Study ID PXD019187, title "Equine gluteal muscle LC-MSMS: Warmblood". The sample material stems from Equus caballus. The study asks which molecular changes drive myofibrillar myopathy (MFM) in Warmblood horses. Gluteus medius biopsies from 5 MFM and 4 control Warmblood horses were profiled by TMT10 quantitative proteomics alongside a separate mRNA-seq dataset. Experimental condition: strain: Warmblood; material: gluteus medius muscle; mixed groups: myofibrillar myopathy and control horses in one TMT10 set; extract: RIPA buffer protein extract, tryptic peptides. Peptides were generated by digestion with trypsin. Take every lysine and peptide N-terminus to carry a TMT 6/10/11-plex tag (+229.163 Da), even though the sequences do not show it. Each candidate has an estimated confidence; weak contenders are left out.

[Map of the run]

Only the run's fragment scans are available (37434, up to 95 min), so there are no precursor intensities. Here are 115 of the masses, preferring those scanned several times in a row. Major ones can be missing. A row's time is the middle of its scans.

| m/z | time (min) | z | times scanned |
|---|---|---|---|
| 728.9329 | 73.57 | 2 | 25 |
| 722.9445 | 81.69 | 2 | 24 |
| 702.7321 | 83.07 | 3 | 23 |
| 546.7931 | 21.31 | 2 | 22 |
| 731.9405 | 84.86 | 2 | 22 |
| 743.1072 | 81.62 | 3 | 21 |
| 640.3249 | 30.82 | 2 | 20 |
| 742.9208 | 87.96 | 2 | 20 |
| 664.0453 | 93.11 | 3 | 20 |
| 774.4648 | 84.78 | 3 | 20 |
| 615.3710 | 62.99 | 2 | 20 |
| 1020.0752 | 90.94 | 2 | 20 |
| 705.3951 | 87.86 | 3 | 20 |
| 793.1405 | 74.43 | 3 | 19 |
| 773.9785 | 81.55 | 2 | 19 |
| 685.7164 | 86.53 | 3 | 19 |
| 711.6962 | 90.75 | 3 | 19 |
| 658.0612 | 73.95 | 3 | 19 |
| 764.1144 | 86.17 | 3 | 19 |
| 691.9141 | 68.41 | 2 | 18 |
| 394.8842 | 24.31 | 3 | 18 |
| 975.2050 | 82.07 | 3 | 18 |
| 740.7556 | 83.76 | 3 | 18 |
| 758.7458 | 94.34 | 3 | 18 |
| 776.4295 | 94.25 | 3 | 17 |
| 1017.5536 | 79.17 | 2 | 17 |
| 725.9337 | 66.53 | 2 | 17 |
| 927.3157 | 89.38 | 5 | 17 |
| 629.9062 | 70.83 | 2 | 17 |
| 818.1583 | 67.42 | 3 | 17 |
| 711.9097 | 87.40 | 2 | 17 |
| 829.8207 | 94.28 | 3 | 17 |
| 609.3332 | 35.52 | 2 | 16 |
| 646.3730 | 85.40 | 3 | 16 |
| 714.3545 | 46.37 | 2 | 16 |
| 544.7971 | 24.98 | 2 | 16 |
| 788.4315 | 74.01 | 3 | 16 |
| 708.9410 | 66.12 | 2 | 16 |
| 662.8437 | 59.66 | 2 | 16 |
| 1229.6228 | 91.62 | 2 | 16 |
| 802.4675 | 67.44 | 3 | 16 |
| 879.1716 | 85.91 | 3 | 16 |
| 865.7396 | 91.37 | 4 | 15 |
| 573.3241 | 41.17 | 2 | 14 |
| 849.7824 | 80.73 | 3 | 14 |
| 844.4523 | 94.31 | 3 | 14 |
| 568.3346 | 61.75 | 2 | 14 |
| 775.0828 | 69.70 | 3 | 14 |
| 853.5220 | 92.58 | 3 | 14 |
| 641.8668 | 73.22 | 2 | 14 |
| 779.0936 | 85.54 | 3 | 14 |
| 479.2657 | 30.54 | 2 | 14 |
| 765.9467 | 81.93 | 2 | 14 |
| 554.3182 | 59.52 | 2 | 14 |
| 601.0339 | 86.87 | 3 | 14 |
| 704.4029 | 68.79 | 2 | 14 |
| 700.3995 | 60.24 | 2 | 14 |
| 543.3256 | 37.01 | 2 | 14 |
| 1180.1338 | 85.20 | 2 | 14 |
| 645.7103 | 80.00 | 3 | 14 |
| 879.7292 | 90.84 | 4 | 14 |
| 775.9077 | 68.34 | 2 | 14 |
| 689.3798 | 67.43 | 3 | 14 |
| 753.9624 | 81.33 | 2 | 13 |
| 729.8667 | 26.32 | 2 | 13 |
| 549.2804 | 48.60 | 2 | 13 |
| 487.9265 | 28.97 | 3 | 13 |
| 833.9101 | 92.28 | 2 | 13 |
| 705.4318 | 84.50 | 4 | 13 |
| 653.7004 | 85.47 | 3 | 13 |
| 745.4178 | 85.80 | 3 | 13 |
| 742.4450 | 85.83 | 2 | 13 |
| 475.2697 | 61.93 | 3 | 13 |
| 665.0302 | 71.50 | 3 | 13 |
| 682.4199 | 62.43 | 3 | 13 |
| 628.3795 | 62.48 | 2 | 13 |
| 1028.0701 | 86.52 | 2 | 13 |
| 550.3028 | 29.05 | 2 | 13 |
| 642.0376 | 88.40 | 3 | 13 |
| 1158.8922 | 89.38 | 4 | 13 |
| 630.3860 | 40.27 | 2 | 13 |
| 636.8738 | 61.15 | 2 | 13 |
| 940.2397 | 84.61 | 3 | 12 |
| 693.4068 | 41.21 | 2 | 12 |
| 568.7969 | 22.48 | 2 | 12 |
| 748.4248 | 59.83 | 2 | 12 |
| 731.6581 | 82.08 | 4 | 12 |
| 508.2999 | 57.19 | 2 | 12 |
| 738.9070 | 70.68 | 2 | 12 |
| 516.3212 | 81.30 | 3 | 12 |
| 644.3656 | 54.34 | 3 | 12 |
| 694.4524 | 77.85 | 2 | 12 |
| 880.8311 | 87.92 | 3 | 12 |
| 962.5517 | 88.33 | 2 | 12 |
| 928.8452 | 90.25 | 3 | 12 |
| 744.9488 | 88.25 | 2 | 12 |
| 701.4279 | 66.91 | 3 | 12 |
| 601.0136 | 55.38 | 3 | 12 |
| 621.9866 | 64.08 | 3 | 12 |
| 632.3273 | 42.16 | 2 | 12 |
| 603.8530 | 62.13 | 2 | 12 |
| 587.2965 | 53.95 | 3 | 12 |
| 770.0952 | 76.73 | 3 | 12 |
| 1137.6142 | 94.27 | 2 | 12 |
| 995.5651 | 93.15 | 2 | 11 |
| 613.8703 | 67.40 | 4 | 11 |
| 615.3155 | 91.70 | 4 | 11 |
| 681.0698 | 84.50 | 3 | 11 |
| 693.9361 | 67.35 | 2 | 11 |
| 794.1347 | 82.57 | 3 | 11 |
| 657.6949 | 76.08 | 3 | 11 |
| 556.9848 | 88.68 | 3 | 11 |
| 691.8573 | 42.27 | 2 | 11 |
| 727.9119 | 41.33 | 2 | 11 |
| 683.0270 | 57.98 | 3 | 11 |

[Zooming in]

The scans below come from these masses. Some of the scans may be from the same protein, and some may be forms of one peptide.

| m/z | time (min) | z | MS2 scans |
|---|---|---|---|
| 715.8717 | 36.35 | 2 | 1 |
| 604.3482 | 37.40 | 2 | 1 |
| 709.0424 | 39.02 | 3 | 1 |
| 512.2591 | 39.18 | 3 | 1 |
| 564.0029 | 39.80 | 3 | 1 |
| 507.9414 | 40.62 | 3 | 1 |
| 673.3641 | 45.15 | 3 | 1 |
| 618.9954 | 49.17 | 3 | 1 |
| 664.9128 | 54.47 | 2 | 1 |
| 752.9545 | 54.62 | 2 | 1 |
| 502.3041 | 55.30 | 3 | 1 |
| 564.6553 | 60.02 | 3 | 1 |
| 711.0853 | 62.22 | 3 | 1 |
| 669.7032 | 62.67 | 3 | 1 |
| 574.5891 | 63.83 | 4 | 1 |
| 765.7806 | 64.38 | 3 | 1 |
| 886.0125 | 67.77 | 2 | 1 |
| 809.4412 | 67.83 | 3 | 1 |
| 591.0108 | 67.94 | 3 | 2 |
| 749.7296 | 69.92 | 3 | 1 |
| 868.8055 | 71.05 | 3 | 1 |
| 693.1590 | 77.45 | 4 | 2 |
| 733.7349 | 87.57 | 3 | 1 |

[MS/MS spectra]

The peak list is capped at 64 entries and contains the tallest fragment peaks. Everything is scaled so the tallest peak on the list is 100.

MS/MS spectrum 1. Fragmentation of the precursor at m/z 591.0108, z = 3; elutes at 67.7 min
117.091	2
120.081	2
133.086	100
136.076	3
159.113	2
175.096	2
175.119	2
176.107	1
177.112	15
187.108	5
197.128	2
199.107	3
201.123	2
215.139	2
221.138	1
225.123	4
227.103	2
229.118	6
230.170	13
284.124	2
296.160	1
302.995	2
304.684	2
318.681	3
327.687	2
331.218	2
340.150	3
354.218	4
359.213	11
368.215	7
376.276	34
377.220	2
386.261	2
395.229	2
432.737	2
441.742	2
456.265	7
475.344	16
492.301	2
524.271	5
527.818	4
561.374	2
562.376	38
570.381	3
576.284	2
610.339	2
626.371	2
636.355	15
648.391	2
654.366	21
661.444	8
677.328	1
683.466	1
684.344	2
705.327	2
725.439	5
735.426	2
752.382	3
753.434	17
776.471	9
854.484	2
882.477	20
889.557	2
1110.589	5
Peak identities: 562.38 = y3 | 376.28 = y1 | 654.37 = b4 | 882.48 = b6 | 753.43 = b5 | 475.34 = y2 | 636.36 = b4-H2O | 230.17 = tag ion | 359.21 = b1 | 776.47 = y5 | 661.44 = y4 | 456.27 = b2 | 229.12 = int(VE) | 1110.59 = b8 | 187.11 = int(VS) | 524.27 = int(PPTVE) | 725.44 = a5 | 199.11 = int(PT) | 201.12 = int(TV) | 889.56 = y6 | 626.37 = a4 | 854.48 = a6 | 735.43 = b5-H2O | 395.23 = int(PPTV) | 159.11 = int(VS-CO) | 296.16 = int(PPT)
Match: EPPTVELDVSVK
Reliability: confident
Protein: Titin (TTN, A0A5F5PKC5)

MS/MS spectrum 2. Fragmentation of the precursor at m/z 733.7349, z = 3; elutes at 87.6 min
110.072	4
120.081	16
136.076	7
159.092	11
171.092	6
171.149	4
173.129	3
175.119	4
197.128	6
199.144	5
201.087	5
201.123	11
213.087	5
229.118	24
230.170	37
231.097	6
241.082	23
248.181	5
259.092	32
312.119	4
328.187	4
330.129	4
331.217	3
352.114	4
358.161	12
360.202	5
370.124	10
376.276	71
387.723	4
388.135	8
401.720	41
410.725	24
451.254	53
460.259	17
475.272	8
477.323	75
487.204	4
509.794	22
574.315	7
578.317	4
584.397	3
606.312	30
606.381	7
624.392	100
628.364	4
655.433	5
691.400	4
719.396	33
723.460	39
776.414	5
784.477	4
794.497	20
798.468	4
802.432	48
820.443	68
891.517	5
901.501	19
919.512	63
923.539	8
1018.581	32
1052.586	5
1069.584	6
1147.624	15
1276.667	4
Peak identities: 624.39 = y3 | 477.32 = y2 | 376.28 = y1 | 820.44 = b6 | 919.51 = b7 | 802.43 = b6-H2O | 723.46 = y4 | 230.17 = tag ion | 719.40 = b5 | 1018.58 = b8 | 259.09 = int(EE) | 606.31 = b4 | 229.12 = int(VE) | 241.08 = int(EE-H2O) | 794.50 = y5 | 901.50 = b7-H2O | 120.08 = immonium F | 1147.62 = b9 | 358.16 = int(VEE) | 201.12 = int(TV) | 370.12 = int(EEE-H2O) | 923.54 = y6 | 475.27 = b3 | 388.14 = int(EEE) | 606.38 = y3-H2O | 231.10 = int(EE-CO) | 201.09 = int(EA) | 199.14 = int(VV) | 891.52 = a7 | 1052.59 = y7 | 1276.67 = b10 | 330.13 = int(EEA) | 171.15 = int(VV-CO) | 578.32 = a4 | 312.12 = int(EEA-H2O) | 328.19 = int(VVE) | 487.20 = int(VEEE) | 691.40 = a5 | 331.22 = b1 | 173.13 = int(TV-CO)
Match: TSGMLTVVEEEAVFTK
Reliability: confident
Protein: Titin (TTN, A0A5F5PKC5)

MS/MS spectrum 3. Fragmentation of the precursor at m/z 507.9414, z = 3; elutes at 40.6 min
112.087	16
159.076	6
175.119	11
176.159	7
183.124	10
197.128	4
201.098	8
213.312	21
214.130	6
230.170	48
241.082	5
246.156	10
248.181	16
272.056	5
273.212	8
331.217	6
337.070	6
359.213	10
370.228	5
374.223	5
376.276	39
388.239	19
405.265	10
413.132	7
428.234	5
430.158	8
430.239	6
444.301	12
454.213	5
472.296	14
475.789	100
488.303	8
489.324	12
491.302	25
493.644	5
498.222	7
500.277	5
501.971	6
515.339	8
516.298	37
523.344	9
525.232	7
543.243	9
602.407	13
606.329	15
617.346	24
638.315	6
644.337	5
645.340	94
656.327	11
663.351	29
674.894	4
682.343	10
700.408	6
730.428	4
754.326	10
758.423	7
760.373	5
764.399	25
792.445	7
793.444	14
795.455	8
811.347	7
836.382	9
Peak identities: 645.34 = b4 | 230.17 = tag ion | 376.28 = y1 | 516.30 = b3 | 663.35 = y4 | 491.30 = y2 | 764.40 = y5 | 617.35 = a4 | 388.24 = b2 | 606.33 = y3 | 246.16 = y2 2+ | 488.30 = a3 | 758.42 = b5 | 430.24 = y6-H2O 2+ | 370.23 = b2-H2O | 730.43 = a5
Match: GTQEITGDDK
Reliability: confident
Protein: Titin (TTN, A0A5F5PKC5)

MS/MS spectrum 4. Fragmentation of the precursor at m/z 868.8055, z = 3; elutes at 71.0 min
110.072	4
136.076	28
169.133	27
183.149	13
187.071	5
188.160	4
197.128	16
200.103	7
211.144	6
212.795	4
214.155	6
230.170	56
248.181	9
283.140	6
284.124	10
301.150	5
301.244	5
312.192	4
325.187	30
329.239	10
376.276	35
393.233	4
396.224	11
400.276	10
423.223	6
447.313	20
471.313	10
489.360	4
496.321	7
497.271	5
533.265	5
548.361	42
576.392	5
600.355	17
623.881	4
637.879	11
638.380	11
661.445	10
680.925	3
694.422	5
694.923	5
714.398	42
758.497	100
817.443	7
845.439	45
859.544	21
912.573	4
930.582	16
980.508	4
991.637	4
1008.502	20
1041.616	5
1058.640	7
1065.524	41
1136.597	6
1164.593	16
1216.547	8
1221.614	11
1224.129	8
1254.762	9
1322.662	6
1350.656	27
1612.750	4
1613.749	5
Peak identities: 758.50 = y5 | 230.17 = tag ion | 845.44 = b6 | 714.40 = b5 | 548.36 = y3 | 1065.52 = b8 | 376.28 = y1 | 325.19 = int(PVQ) | 136.08 = immonium Y | 1350.66 = b11 | 169.13 = int(PV-CO) | 859.54 = y6 | 1008.50 = b7 | 447.31 = y2 | 600.36 = b4 | 930.58 = y7 | 197.13 = int(PV) | 1164.59 = b9 | 183.15 = int(PI-CO) | 1221.61 = b10 | 396.22 = int(PVQA) | 400.28 = b2 | 284.12 = int(GEP) | 471.31 = b3 | 661.45 = y4 | 329.24 = b1 | 1254.76 = y10 | 817.44 = a6 | 1058.64 = y8 | 200.10 = int(QA) | 1136.60 = a9 | 1322.66 = a11 | 211.14 = int(PI) | 283.14 = int(QAT-H2O) | 301.15 = int(QAT) | 187.07 = int(GE) | 1041.62 = y8-NH3 | 497.27 = int(PVQAT) | 301.24 = a1 | 980.51 = a7 | 312.19 = int(TPI) | 912.57 = y7-H2O
Match: VAAENMYGVGEPVQATPITAK
Reliability: confident
Protein: Titin (TTN, A0A5F5PKC5)

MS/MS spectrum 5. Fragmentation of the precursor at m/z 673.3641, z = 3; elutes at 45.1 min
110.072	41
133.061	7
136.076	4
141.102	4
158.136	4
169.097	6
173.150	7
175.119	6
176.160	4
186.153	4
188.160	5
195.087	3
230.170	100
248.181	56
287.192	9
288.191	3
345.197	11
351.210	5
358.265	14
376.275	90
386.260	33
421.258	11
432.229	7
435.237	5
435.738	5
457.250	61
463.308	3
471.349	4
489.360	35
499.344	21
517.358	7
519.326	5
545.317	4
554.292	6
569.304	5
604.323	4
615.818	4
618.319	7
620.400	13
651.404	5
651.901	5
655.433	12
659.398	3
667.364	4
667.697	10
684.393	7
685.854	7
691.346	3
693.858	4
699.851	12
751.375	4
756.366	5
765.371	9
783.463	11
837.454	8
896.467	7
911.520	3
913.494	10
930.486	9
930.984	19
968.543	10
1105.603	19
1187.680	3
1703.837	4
Peak identities: 230.17 = tag ion | 376.28 = y1 | 457.25 = b6 2+ | 110.07 = immonium H | 489.36 = y2 | 1105.60 = y7 | 358.27 = y1-H2O | 620.40 = y3 | 699.85 = b10 2+ | 783.46 = y4 | 345.20 = b1 | 968.54 = y6 | 913.49 = b6 | 667.70 = precursor-NH3 3+ | 765.37 = b11 2+ | 837.45 = y12 2+ | 896.47 = b6-NH3 | 618.32 = b9 2+ | 684.39 = b4-NH3 | 432.23 = b2 | 554.29 = b8 2+ | 351.21 = b4 2+ | 756.37 = b11-H2O 2+ | 136.08 = immonium Y | 545.32 = b3 | 667.36 = precursor-H2O 3+ | 471.35 = y2-H2O | 911.52 = y5 | 195.09 = int(HG)
Match: DSIRPDHGQYMIK
Reliability: confident
Protein: Titin (TTN, A0A5F5PKC5)

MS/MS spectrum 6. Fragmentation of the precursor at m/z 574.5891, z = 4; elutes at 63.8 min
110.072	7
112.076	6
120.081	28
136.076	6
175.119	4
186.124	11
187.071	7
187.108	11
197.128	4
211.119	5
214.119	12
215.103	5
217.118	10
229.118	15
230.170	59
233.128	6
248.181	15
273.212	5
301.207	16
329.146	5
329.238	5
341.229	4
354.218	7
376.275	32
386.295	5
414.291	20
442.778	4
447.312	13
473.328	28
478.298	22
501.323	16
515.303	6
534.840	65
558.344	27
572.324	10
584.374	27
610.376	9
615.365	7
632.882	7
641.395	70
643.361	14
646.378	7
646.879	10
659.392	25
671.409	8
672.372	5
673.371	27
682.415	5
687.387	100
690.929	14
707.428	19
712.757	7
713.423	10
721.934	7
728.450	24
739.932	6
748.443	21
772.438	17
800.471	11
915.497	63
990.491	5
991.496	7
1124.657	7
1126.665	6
Peak identities: 687.39 = b5 | 641.40 = y10 2+ | 534.84 = y8 2+ | 915.50 = b7 | 230.17 = tag ion | 376.28 = y1 | 473.33 = y2 | 584.37 = y9 2+ | 558.34 = b4 | 659.39 = a5 | 728.45 = y5 | 478.30 = y7 2+ | 748.44 = y12 2+ | 414.29 = b2 | 501.32 = b3 | 301.21 = b1 | 229.12 = int(ID) | 690.93 = y11 2+ | 214.12 = int(VN) | 187.11 = int(DV-CO) | 186.12 = int(VN-CO) | 800.47 = b6 | 187.07 = int(GE) | 632.88 = y10-NH3 2+ | 739.93 = y12-NH3 2+ | 273.21 = a1 | 682.42 = y11-NH3 2+ | 329.15 = int(DVN) | 215.10 = int(DV) | 386.30 = a2 | 341.23 = int(IAR) | 442.78 = y6 2+
Match: AISGEIDVNVIARPSAPK
Reliability: confident
Protein: Titin (TTN, A0A5F5PKC5)

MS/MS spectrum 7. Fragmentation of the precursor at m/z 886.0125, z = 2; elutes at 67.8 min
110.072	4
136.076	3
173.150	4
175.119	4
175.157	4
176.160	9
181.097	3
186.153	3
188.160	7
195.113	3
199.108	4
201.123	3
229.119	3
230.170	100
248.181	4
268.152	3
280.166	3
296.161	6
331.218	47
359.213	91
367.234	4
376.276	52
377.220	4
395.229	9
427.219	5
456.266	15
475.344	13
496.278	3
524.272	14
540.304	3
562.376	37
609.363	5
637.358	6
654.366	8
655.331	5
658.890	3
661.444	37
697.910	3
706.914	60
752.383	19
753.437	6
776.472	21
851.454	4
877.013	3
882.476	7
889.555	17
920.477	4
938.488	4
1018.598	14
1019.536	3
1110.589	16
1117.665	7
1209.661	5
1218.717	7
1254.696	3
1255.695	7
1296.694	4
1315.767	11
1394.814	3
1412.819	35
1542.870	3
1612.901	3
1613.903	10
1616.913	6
The same neutral mass as scan 1, in a different charge state and at about the same time. Shared peaks include that scan's b6, b8, y1, y2, y3, y4, y5 and y6.
Peak identities: 230.17 = tag ion | 359.21 = b1 | 706.91 = y11 2+ | 376.28 = y1 | 331.22 = a1 | 562.38 = y3 | 661.44 = y4 | 1412.82 = y11 | 776.47 = y5 | 889.56 = y6 | 1110.59 = b8 | 456.27 = b2 | 1018.60 = y7 | 524.27 = int(PPTVE) | 475.34 = y2 | 1315.77 = y10 | 395.23 = int(PPTV) | 654.37 = b4 | 882.48 = b6 | 1117.67 = y8 | 1218.72 = y9 | 296.16 = int(PPT) | 753.44 = b5 | 637.36 = int(PPTVEL) | 1209.66 = b9 | 427.22 = int(PTVE) | 655.33 = int(PTVELD) | 1296.69 = b10 | 199.11 = int(PT) | 697.91 = y11-H2O 2+ | 201.12 = int(TV) | 877.01 = precursor-H2O 2+ | 229.12 = int(VE) | 1394.81 = y11-H2O | 540.30 = int(PTVEL) | 195.11 = int(PP) | 181.10 = int(PT-H2O)
Match: EPPTVELDVSVK
Reliability: confident
Protein: Titin (TTN, A0A5F5PKC5)

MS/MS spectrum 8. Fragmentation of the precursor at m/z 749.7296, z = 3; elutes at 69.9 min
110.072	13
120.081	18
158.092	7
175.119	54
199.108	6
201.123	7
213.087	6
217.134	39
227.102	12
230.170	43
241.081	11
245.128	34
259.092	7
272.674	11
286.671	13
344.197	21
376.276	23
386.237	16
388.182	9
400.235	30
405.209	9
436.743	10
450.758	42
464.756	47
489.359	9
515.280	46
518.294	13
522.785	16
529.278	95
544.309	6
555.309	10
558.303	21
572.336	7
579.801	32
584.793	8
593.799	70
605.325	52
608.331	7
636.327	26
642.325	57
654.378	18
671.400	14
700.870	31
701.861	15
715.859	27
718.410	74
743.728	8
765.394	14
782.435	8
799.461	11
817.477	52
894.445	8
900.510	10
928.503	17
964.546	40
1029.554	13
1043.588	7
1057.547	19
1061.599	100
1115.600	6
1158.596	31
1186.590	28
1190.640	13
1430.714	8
Peak identities: 1061.60 = y9 | 529.28 = b7 2+ | 718.41 = y6 | 593.80 = b8 2+ | 642.33 = b9 2+ | 175.12 = y1 | 605.33 = y5 | 817.48 = y7 | 464.76 = b6 2+ | 230.17 = tag ion | 964.55 = y8 | 217.13 = int(PF-CO) | 245.13 = int(PF) | 1158.60 = a8 | 400.24 = b5 2+ | 1186.59 = b8 | 715.86 = b10 2+ | 344.20 = int(PFV) | 1057.55 = b7 | 120.08 = immonium F | 654.38 = b4-NH3 | 928.50 = b6 | 522.79 = y9-NH3 2+ | 671.40 = b4 | 765.39 = b11 2+ | 1029.55 = a7 | 286.67 = b3 2+ | 1190.64 = y10 | 518.29 = y4 | 227.10 = int(EP) | 799.46 = b5 | 241.08 = int(EE-H2O) | 900.51 = a6 | 555.31 = b3-NH3 | 405.21 = y3 | 388.18 = y3-NH3 | 584.79 = b8-H2O 2+ | 743.73 = precursor-H2O 3+ | 782.44 = b5-NH3 | 1430.71 = b10 | 894.45 = y15-NH3 2+ | 158.09 = y1-NH3 | 572.34 = b3 | 259.09 = int(EE) | 201.12 = int(LS) | 1043.59 = y9-H2O | 544.31 = int(PFVLS) | 199.11 = int(EP-CO)
Match: RGEVQEEEPFVLSLTER
Reliability: confident
Protein: Titin (TTN, A0A5F5PKC5)

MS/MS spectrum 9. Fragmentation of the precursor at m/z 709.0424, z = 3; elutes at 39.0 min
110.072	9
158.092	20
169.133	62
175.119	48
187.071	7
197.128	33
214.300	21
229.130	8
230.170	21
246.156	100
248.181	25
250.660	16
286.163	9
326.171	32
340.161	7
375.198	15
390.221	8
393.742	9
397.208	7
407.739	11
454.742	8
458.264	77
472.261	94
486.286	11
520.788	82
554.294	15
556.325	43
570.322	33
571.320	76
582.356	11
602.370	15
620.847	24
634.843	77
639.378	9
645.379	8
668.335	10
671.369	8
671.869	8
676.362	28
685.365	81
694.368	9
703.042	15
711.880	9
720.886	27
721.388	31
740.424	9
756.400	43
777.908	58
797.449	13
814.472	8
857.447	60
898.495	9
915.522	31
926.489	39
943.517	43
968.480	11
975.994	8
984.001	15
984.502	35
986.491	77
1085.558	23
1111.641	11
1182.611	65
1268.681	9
Peak identities: 246.16 = y2 | 472.26 = b7 2+ | 520.79 = b8 2+ | 685.37 = y6 | 634.84 = b10 2+ | 986.49 = y9 | 571.32 = y5 | 1182.61 = y11 | 169.13 = int(PV-CO) | 857.45 = y8 | 777.91 = b13 2+ | 175.12 = y1 | 943.52 = b7 | 756.40 = y7 | 926.49 = b7-NH3 | 197.13 = int(PV) | 570.32 = b9 2+ | 326.17 = int(EPV) | 915.52 = a7 | 721.39 = b12 2+ 13C | 676.36 = b11-H2O 2+ | 720.89 = b12 2+ | 1085.56 = y10 | 230.17 = tag ion | 158.09 = y1-NH3 | 250.66 = b2 2+ | 554.29 = y5-NH3 | 703.04 = precursor-H2O 3+ | 375.20 = y3 | 797.45 = b6-NH3 | 582.36 = b3-NH3 | 968.48 = y9-H2O | 407.74 = b6 2+ | 668.34 = y6-NH3 | 1268.68 = b10 | 740.42 = b5-NH3 | 286.16 = y5 2+ | 711.88 = b12-H2O 2+ | 639.38 = b4-NH3 | 229.13 = y2-NH3 | 814.47 = b6 | 397.21 = int(PVEA) | 187.07 = int(GE)
Match: NRVGTGEPVETANPVEAR
Reliability: confident
Protein: Titin (TTN, A0A5F5PKC5)

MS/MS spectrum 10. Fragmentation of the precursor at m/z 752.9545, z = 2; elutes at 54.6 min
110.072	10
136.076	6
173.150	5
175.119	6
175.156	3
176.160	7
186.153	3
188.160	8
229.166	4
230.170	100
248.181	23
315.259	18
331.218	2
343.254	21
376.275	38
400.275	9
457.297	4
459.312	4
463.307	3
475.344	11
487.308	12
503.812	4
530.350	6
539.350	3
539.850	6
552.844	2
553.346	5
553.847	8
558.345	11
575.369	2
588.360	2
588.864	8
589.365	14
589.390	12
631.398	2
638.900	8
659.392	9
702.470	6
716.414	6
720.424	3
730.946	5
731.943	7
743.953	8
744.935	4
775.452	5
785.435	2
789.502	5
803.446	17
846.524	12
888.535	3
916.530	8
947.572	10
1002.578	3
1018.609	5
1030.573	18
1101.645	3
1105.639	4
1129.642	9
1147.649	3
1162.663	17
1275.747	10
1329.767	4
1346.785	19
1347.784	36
Peak identities: 230.17 = tag ion | 376.28 = y1 | 343.25 = b1 | 1030.57 = b9 | 315.26 = a1 | 1162.66 = y10 | 803.45 = b7 | 487.31 = b3 | 589.39 = y3 | 846.52 = y6 | 475.34 = y2 | 558.35 = b4 | 947.57 = y7 | 400.28 = b2 | 659.39 = b5 | 1129.64 = b10 | 916.53 = b8 | 743.95 = precursor-H2O 2+ | 716.41 = b6 | 702.47 = y4 | 530.35 = a4 | 1018.61 = y8 | 789.50 = y5 | 775.45 = a7 | 459.31 = a3 | 1105.64 = y9 | 888.54 = a8 | 1002.58 = a9 | 1101.65 = a10 | 785.44 = b7-H2O | 631.40 = a5
Match: LGSATGSINVK
Reliability: confident
Protein: Titin (TTN, A0A5F5PKC5)

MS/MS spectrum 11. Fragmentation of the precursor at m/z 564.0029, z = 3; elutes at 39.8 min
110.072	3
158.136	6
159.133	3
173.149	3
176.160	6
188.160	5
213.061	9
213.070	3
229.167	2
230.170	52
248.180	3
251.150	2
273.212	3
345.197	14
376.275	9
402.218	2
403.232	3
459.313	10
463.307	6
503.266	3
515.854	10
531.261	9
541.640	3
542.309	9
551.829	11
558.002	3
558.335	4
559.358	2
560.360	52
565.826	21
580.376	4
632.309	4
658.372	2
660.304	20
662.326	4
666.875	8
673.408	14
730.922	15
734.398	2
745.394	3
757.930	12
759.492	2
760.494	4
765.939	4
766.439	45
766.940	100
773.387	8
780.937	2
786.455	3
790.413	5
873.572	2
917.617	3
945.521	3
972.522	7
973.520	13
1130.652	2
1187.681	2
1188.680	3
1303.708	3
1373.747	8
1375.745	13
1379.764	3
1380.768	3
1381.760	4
Peak identities: 560.36 = y3 | 230.17 = tag ion | 565.83 = b6 2+ | 660.30 = b4 | 673.41 = y8 2+ | 345.20 = b1 | 459.31 = y4 2+ | 515.85 = y5 2+ | 531.26 = b3 | 376.28 = y1 | 773.39 = b5 | 463.31 = y2 | 632.31 = a4 | 580.38 = y6 2+ | 558.34 = precursor-H2O 3+ 13C | 558.00 = precursor-H2O 3+ | 917.62 = y4 | 745.39 = a5 | 503.27 = a3 | 402.22 = b2 | 1130.65 = b6
Match: DGEEIKPSK
Reliability: confident
Protein: Titin (TTN, A0A5F5PKC5)

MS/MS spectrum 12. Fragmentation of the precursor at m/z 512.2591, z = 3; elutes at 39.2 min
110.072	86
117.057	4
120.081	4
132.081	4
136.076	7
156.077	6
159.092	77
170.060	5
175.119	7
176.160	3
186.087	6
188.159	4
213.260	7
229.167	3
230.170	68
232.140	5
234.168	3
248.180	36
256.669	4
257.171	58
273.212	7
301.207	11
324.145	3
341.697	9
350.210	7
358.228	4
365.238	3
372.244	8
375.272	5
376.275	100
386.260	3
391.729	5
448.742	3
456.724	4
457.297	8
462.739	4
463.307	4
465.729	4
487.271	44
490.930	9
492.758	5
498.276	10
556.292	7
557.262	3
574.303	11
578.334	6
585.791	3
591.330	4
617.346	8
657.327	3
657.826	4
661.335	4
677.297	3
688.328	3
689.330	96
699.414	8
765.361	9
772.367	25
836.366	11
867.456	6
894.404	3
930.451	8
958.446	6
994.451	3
Peak identities: 376.28 = y1 | 689.33 = b5 | 110.07 = immonium H | 159.09 = immonium W | 230.17 = tag ion | 257.17 = y2 2+ | 487.27 = b3 | 772.37 = b6-CH4SO | 836.37 = b6 | 301.21 = b1 | 574.30 = b4 | 341.70 = y3-NH3 2+ | 490.93 = precursor-CH4SO 3+ | 699.41 = y3 | 372.24 = b2 | 273.21 = a1 | 556.29 = b4-H2O | 350.21 = y3 2+ | 958.45 = b7-CH4SO | 661.34 = a5 | 324.15 = int(WH)
Match: AADSDM[Oxidation]WHK
Reliability: confident
Protein: Titin (TTN, A0A5F5PKC5)

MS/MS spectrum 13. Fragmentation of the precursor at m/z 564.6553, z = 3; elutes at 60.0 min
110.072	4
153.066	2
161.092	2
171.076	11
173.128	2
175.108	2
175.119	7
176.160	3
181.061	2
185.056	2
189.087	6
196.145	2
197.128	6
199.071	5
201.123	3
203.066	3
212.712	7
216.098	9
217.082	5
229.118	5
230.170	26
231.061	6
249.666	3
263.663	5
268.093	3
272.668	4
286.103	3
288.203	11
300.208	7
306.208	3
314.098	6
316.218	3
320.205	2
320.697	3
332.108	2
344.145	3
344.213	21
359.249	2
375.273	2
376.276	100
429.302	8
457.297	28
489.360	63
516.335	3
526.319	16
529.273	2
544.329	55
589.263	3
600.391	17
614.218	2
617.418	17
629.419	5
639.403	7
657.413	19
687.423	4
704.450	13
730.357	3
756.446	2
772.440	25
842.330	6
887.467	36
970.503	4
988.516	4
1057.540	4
Peak identities: 376.28 = y1 | 489.36 = y2 | 544.33 = b3 | 887.47 = b6 | 457.30 = b2 | 230.17 = tag ion | 772.44 = b5 | 344.21 = b1 | 657.41 = b4 | 617.42 = y3 | 600.39 = y3-NH3 | 526.32 = b3-H2O | 704.45 = y4 | 171.08 = int(TS-H2O) | 216.10 = int(SQ) | 429.30 = a2 | 639.40 = b4-H2O | 231.06 = int(DD) | 314.10 = int(DDT-H2O) | 189.09 = int(TS) | 629.42 = a4 | 199.07 = int(DT-H2O) | 229.12 = int(ID) | 217.08 = int(DT) | 988.52 = b7 | 970.50 = b7-H2O | 1057.54 = b8-H2O | 687.42 = y4-NH3 | 516.34 = a3 | 201.12 = int(LS) | 203.07 = int(DD-CO) | 344.15 = int(IDD) | 316.22 = a1 | 173.13 = int(LS-CO) | 359.25 = y1-NH3 | 332.11 = int(DDT) | 161.09 = int(TS-CO)
Match: NLSIDDTSQIK
Reliability: confident
Protein: Titin (TTN, A0A5F5PKC5)

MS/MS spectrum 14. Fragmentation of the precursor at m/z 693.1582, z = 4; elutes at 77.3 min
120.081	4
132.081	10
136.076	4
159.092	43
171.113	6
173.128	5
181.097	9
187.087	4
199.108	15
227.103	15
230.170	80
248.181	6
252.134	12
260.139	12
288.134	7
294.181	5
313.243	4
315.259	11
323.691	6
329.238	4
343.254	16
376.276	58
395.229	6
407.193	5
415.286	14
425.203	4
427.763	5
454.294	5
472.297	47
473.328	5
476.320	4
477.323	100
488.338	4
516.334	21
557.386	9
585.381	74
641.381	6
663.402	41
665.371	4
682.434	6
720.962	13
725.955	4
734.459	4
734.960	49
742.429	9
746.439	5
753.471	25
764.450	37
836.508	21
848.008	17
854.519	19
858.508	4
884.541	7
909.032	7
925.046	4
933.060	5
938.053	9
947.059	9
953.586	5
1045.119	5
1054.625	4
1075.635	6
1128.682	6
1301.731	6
Peak identities: 477.32 = y2 | 230.17 = tag ion | 585.38 = b3 | 376.28 = y1 | 734.96 = b10 2+ | 472.30 = b2 | 159.09 = immonium W | 663.40 = y3 | 764.45 = y4 | 753.47 = b5 | 516.33 = int(TGK) | 836.51 = b6-H2O | 854.52 = b6 | 848.01 = b12 2+ | 343.25 = b1 | 227.10 = int(PE) | 199.11 = int(PT) | 415.29 = int(GK) | 260.14 = int(TW-CO) | 315.26 = a1 | 947.06 = b14 2+ | 938.05 = b14-H2O 2+ | 557.39 = a3 | 181.10 = int(PT-H2O) | 909.03 = y12 2+ | 288.13 = int(TW) | 171.11 = int(PT-CO) | 641.38 = int(GKPE) | 1075.64 = y7 | 1301.73 = y9 | 323.69 = y3-NH3 2+ | 682.43 = b4 | 1045.12 = b16-H2O 2+ | 746.44 = y4-H2O | 953.59 = b7 | 858.51 = y11 2+ | 1054.63 = b8 | 425.20 = int(PEPT) | 725.96 = b10-H2O 2+
Match: IELPATVTGKPEPTITWTK
Reliability: confident
Protein: Titin (TTN, A0A5F5PKC5)

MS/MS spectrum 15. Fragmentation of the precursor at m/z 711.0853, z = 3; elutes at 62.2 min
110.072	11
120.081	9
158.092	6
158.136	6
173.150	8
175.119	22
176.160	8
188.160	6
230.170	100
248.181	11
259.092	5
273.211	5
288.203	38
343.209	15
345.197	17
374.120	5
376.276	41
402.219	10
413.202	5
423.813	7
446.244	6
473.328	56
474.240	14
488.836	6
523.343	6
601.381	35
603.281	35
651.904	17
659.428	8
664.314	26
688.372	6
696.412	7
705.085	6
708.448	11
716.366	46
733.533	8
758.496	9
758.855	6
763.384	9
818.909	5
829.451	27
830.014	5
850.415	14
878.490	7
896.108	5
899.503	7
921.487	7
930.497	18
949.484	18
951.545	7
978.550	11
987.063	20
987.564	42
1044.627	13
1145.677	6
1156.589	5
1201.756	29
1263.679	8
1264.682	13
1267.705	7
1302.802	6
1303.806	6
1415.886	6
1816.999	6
Peak identities: 230.17 = tag ion | 716.37 = b4 | 376.28 = y1 | 601.38 = y6 2+ | 603.28 = b3 | 1201.76 = y6 | 829.45 = b5 | 930.50 = b6 | 651.90 = y7 2+ | 345.20 = b1 | 474.24 = b2 | 708.45 = y8 2+ | 733.53 = y2 | 878.49 = b11 2+ | 423.81 = y3 2+ | 705.09 = precursor-H2O 3+ | 1303.81 = y7 13C | 688.37 = a4 | 1302.80 = y7 | 1415.89 = y8 | 446.24 = a2 | 1156.59 = b8
Match: DEEIITPEEIKK
Reliability: confident
Protein: Titin (TTN, A0A5F5PKC5)

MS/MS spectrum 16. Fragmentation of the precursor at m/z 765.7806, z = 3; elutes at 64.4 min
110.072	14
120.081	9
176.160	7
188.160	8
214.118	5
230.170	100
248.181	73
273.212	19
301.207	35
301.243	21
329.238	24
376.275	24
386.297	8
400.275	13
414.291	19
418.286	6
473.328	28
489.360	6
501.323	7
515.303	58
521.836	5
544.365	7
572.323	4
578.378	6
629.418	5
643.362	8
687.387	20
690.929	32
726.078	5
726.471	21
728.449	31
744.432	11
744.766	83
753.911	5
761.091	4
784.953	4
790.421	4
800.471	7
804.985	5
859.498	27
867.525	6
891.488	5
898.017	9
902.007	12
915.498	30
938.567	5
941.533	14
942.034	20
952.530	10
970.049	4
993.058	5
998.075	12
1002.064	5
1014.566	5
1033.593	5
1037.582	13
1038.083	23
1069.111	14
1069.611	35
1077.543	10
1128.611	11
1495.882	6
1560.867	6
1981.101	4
The same neutral mass as scan 6, at another charge. Recurring here: that scan's b3, b5, b6, b7, y1, y2, y5 and y11 2+.
Peak identities: 230.17 = tag ion | 301.21 = b1 | 690.93 = y11 2+ | 728.45 = y5 | 915.50 = b7 | 473.33 = y2 | 376.28 = y1 | 942.03 = y16 2+ 13C | 687.39 = b5 | 414.29 = b2 | 273.21 = a1 | 941.53 = y16 2+ | 998.08 = y17 2+ | 1128.61 = b9 | 898.02 = y15 2+ | 386.30 = a2 | 501.32 = b3 | 544.37 = y3 | 800.47 = b6 | 867.53 = y6-NH3 | 1495.88 = y12 | 938.57 = y7-NH3 | 804.99 = y13 2+ | 1014.57 = b8
Match: AISGEIDVNVIARPSAPK
Reliability: confident
Protein: Titin (TTN, A0A5F5PKC5)

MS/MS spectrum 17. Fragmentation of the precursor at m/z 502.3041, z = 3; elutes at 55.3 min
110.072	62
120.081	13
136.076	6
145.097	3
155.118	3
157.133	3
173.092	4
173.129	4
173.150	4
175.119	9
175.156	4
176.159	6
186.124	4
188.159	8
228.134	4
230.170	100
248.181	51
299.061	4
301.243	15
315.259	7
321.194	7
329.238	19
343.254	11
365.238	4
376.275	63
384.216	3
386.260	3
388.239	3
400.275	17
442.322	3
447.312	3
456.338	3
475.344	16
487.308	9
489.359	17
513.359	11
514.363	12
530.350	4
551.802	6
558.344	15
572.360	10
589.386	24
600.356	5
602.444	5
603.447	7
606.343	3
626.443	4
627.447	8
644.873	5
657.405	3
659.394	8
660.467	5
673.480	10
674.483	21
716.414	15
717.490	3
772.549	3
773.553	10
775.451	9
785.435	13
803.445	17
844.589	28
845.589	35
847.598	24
Same neutral mass as scan 10, in a different charge state. The peaks in common include that scan's b3, b4, b5, b6, b7, y1, y2 and y3.
Peak identities: 230.17 = tag ion | 376.28 = y1 | 589.39 = y3 | 400.28 = b2 | 803.45 = b7 | 475.34 = y2 | 558.34 = b4 | 716.41 = b6 | 785.44 = b7-H2O | 343.25 = b1 | 572.36 = y3-NH3 | 487.31 = b3 | 775.45 = a7 | 659.39 = b5 | 315.26 = a1 | 530.35 = a4
Match: LGSATGSINVK
Reliability: confident
Protein: Titin (TTN, A0A5F5PKC5)

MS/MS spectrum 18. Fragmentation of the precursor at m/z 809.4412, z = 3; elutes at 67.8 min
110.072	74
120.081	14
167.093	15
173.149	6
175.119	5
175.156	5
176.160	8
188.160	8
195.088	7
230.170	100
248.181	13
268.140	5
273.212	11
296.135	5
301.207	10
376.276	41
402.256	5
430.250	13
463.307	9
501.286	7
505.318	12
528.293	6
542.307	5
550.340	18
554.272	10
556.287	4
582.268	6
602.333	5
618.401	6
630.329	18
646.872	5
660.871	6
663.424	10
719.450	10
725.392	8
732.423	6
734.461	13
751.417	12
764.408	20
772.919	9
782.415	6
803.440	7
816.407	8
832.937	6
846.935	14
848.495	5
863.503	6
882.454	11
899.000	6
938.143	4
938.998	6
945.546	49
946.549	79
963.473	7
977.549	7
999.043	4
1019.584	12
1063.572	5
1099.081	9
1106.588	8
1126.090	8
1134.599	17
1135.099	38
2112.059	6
Peak identities: 230.17 = tag ion | 376.28 = y1 | 630.33 = b4 | 550.34 = y3 | 846.94 = b10 2+ | 120.08 = immonium F | 430.25 = b2 | 734.46 = y5 | 882.45 = b11 2+ | 273.21 = a1 | 301.21 = b1 | 663.42 = y4 | 463.31 = y2 | 816.41 = b5 | 1106.59 = y8 | 725.39 = b8 2+ | 501.29 = b3 | 977.55 = y7 | 803.44 = precursor-H2O 3+ | 963.47 = b6 | 660.87 = b7 2+ | 863.50 = y6 | 899.00 = y11 2+ | 782.42 = b9 2+ | 732.42 = y9 2+ | 939.00 = b12 2+ | 602.33 = a4 | 402.26 = a2 | 999.04 = y13 2+
Match: AEAEWFKENEALSSK
Reliability: confident
Protein: Titin (TTN, A0A5F5PKC5)

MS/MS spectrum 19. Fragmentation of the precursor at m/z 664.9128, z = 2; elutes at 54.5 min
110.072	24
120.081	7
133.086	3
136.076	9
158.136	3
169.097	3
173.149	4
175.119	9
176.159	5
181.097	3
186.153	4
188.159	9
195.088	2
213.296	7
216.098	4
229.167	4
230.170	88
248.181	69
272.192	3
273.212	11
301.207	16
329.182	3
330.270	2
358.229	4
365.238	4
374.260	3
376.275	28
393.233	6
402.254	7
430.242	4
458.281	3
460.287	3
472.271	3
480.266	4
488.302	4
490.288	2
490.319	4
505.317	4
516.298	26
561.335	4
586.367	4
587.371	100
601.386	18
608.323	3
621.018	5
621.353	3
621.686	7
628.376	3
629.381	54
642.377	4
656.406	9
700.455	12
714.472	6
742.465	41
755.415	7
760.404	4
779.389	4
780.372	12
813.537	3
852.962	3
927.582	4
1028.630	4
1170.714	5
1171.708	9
Peak identities: 587.37 = y3 | 230.17 = tag ion | 629.38 = b4 | 742.47 = b5 | 376.28 = y1 | 516.30 = b3 | 601.39 = a4 | 301.21 = b1 | 700.46 = y4 | 273.21 = a1 | 656.41 = precursor-NH3 2+ | 402.25 = b2 | 714.47 = a5 | 488.30 = a3 | 490.32 = y2 | 1028.63 = y7 | 927.58 = y6 | 216.10 = int(TN) | 329.18 = int(TNL) | 813.54 = y5 | 374.26 = a2
Match: ATNLIPNK
Reliability: confident
Protein: Titin (TTN, A0A5F5PKC5)

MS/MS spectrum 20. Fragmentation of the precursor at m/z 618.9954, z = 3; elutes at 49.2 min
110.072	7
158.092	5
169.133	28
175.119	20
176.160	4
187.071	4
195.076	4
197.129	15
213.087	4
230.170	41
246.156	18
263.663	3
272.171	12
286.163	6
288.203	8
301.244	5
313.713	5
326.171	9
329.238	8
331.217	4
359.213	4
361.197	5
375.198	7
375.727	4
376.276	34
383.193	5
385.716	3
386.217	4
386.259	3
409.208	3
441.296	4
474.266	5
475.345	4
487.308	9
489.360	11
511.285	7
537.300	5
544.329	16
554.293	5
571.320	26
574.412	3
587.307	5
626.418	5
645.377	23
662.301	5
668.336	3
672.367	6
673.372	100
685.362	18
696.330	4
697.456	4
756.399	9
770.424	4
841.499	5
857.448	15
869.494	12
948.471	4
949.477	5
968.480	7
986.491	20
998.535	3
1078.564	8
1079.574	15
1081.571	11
Relative to scan 9, this peptide measures about 270.14 Da lighter. Recurring here: scan 9's y2, y3, y5, y5 2+, y6, y7, y8 and y9. Moved by the same mass: that scan's b6 to 544.33 (b4 here), b7 to 673.37 (b5 here), b10 to 998.54 (b8 here).
Peak identities: 673.37 = b5 | 230.17 = tag ion | 169.13 = int(PV-CO) | 571.32 = y5 | 645.38 = a5 | 986.49 = y9 | 175.12 = y1 | 685.36 = y6 | 246.16 = y2 | 544.33 = b4 | 857.45 = y8 | 197.13 = int(PV) | 869.49 = b7 | 1081.57 = b9-H2O | 756.40 = y7 | 326.17 = int(EPV) | 487.31 = b3 | 329.24 = b1 | 968.48 = y9-H2O | 375.20 = y3 | 286.16 = y5 2+ | 554.29 = y5-NH3 | 841.50 = a7 | 158.09 = y1-NH3 | 301.24 = a1 | 474.27 = y4 | 383.19 = int(GEPV) | 187.07 = int(GE) | 770.42 = b6 | 668.34 = y6-NH3 | 386.26 = b2 | 998.54 = b8
Match: VGTGEPVETANPVEAR
Reliability: confident
Protein: Titin (TTN, A0A5F5PKC5)

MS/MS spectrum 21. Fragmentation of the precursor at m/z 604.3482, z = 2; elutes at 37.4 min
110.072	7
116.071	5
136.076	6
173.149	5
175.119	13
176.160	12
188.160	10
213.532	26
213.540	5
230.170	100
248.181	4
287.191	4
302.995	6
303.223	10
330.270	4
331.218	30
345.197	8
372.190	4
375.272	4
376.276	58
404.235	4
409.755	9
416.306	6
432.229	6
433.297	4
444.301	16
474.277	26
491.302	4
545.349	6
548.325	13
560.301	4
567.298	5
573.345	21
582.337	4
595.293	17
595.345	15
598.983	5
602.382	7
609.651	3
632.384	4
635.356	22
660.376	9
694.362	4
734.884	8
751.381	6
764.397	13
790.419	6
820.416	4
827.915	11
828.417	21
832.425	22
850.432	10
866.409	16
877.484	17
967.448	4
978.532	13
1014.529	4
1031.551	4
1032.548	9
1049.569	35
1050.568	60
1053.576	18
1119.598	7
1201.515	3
Peak identities: 230.17 = tag ion | 376.28 = y1 | 331.22 = b1 | 474.28 = y2-NH3 | 635.36 = y4 | 832.43 = b6 | 573.35 = b3 | 877.48 = y6 | 444.30 = b2 | 595.35 = precursor-H2O 2+ | 764.40 = y5 | 548.33 = y3 | 303.22 = a1 | 660.38 = b4 | 416.31 = a2 | 545.35 = a3 | 632.38 = a4 | 491.30 = y2
Match: TLESGDK
Reliability: confident
Protein: Titin (TTN, A0A5F5PKC5)

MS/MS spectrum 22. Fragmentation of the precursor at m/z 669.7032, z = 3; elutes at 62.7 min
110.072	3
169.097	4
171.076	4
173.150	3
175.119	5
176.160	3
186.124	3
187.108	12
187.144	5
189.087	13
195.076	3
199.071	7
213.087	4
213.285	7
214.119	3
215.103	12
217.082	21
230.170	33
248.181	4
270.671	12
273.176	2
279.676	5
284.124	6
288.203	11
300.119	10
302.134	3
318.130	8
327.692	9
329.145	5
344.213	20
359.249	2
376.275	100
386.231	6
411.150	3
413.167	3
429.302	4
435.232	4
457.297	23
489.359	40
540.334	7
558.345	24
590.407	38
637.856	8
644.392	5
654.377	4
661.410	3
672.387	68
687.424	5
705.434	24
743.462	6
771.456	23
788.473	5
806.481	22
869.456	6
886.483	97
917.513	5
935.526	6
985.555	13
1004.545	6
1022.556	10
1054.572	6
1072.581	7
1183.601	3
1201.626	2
Peak identities: 376.28 = y1 | 886.48 = b6 | 672.39 = b4 | 489.36 = y2 | 590.41 = y3 | 230.17 = tag ion | 705.43 = y4 | 558.35 = b3 | 771.46 = b5 | 457.30 = b2 | 806.48 = y5 | 217.08 = int(SE) | 344.21 = b1 | 189.09 = int(SE-CO) | 985.56 = b7 | 215.10 = int(VD) | 187.11 = int(VS) | 300.12 = int(SET-H2O) | 1022.56 = y7 | 318.13 = int(SET) | 540.33 = b3-H2O | 1072.58 = b8 | 199.07 = int(SE-H2O) | 1004.55 = y7-H2O | 1054.57 = b8-H2O | 284.12 = int(DVS-H2O) | 743.46 = a5 | 935.53 = y6 | 869.46 = b6-NH3 | 917.51 = y6-H2O | 788.47 = y5-H2O | 329.15 = int(NVD) | 644.39 = a4 | 687.42 = y4-H2O | 169.10 = int(VS-H2O) | 429.30 = a2 | 654.38 = b4-H2O | 214.12 = int(NV) | 302.13 = int(DVS) | 186.12 = int(NV-CO) | 1201.63 = b9 | 359.25 = y1-NH3
Match: NLTNVDVSETDTIK
Reliability: confident
Protein: Titin (TTN, A0A5F5PKC5)

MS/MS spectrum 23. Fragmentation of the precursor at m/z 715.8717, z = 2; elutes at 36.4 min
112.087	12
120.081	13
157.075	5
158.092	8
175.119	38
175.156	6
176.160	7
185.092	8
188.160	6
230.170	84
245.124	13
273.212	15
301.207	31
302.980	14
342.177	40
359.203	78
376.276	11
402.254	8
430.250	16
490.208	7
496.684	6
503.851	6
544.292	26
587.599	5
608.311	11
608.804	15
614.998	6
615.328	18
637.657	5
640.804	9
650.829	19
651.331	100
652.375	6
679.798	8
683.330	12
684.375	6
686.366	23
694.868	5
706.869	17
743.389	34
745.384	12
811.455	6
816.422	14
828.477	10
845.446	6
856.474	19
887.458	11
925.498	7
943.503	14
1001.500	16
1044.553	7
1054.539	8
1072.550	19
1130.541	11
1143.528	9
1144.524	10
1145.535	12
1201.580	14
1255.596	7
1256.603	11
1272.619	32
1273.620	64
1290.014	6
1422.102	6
Peak identities: 230.17 = tag ion | 359.20 = y3 | 342.18 = y3-NH3 | 175.12 = y1 | 743.39 = b6 | 301.21 = b1 | 544.29 = b3 | 686.37 = b5 | 1072.55 = b9 | 856.47 = b7 | 615.33 = b4 | 706.87 = precursor-H2O 2+ | 1001.50 = y10 | 430.25 = b2 | 273.21 = a1 | 816.42 = y8 | 943.50 = b8 | 245.12 = y2-NH3 | 745.38 = y7 | 112.09 = immonium R-NH3 | 887.46 = y9 | 1130.54 = y11 | 828.48 = a7 | 158.09 = y1-NH3 | 402.25 = a2 | 1054.54 = b9-H2O | 185.09 = int(PS) | 1044.55 = a9 | 925.50 = b8-H2O
Match: AENAAGISEPSR
Reliability: confident
Protein: Titin (TTN, A0A5F5PKC5)

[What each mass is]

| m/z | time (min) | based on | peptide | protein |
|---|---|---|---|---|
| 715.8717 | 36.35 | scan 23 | AENAAGISEPSR | TTN |
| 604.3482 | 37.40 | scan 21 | TLESGDK | TTN |
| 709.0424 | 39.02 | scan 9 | NRVGTGEPVETANPVEAR | TTN |
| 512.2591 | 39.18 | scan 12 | AADSDM[Oxidation]WHK | TTN |
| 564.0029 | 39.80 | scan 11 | DGEEIKPSK | TTN |
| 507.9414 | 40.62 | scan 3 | GTQEITGDDK | TTN |
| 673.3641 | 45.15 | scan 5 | DSIRPDHGQYMIK | TTN |
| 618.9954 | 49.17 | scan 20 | VGTGEPVETANPVEAR | TTN |
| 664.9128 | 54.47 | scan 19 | ATNLIPNK | TTN |
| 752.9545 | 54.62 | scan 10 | LGSATGSINVK | TTN |
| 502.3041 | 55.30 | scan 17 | LGSATGSINVK | TTN |
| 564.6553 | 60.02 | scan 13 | NLSIDDTSQIK | TTN |
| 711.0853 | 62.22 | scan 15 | DEEIITPEEIKK | TTN |
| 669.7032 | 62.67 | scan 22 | NLTNVDVSETDTIK | TTN |
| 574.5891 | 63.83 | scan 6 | AISGEIDVNVIARPSAPK | TTN |
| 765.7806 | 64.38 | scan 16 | AISGEIDVNVIARPSAPK | TTN |
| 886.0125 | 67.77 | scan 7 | EPPTVELDVSVK | TTN |
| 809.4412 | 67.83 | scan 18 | AEAEWFKENEALSSK | TTN |
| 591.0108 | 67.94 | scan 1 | EPPTVELDVSVK | TTN |
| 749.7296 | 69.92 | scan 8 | RGEVQEEEPFVLSLTER | TTN |
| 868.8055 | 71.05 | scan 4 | VAAENMYGVGEPVQATPITAK | TTN |
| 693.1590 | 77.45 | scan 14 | IELPATVTGKPEPTITWTK | TTN |
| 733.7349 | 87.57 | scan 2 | TSGMLTVVEEEAVFTK | TTN |

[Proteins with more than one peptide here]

- Scans 1, 2, 3, 4, 5, 6, 7, 8, 9, 10, 11, 12, 13, 14, 15, 16, 17, 18, 19, 20, 21, 22 and 23: 20 peptides of Titin (TTN, A0A5F5PKC5). These scans cover residues 12765-12774, 12879-12889, 12943-12951, 13342-13371, 13480-13486, 13919-13933, 14058-14075, 14365-14382, 14598-14616, 14714-14722, 14734-14741, 14747-14767, 15355-15365, 15546-15557, 15606-15617, 15627-15643, 15660-15672 and 15990-16001 of its 34359 residues.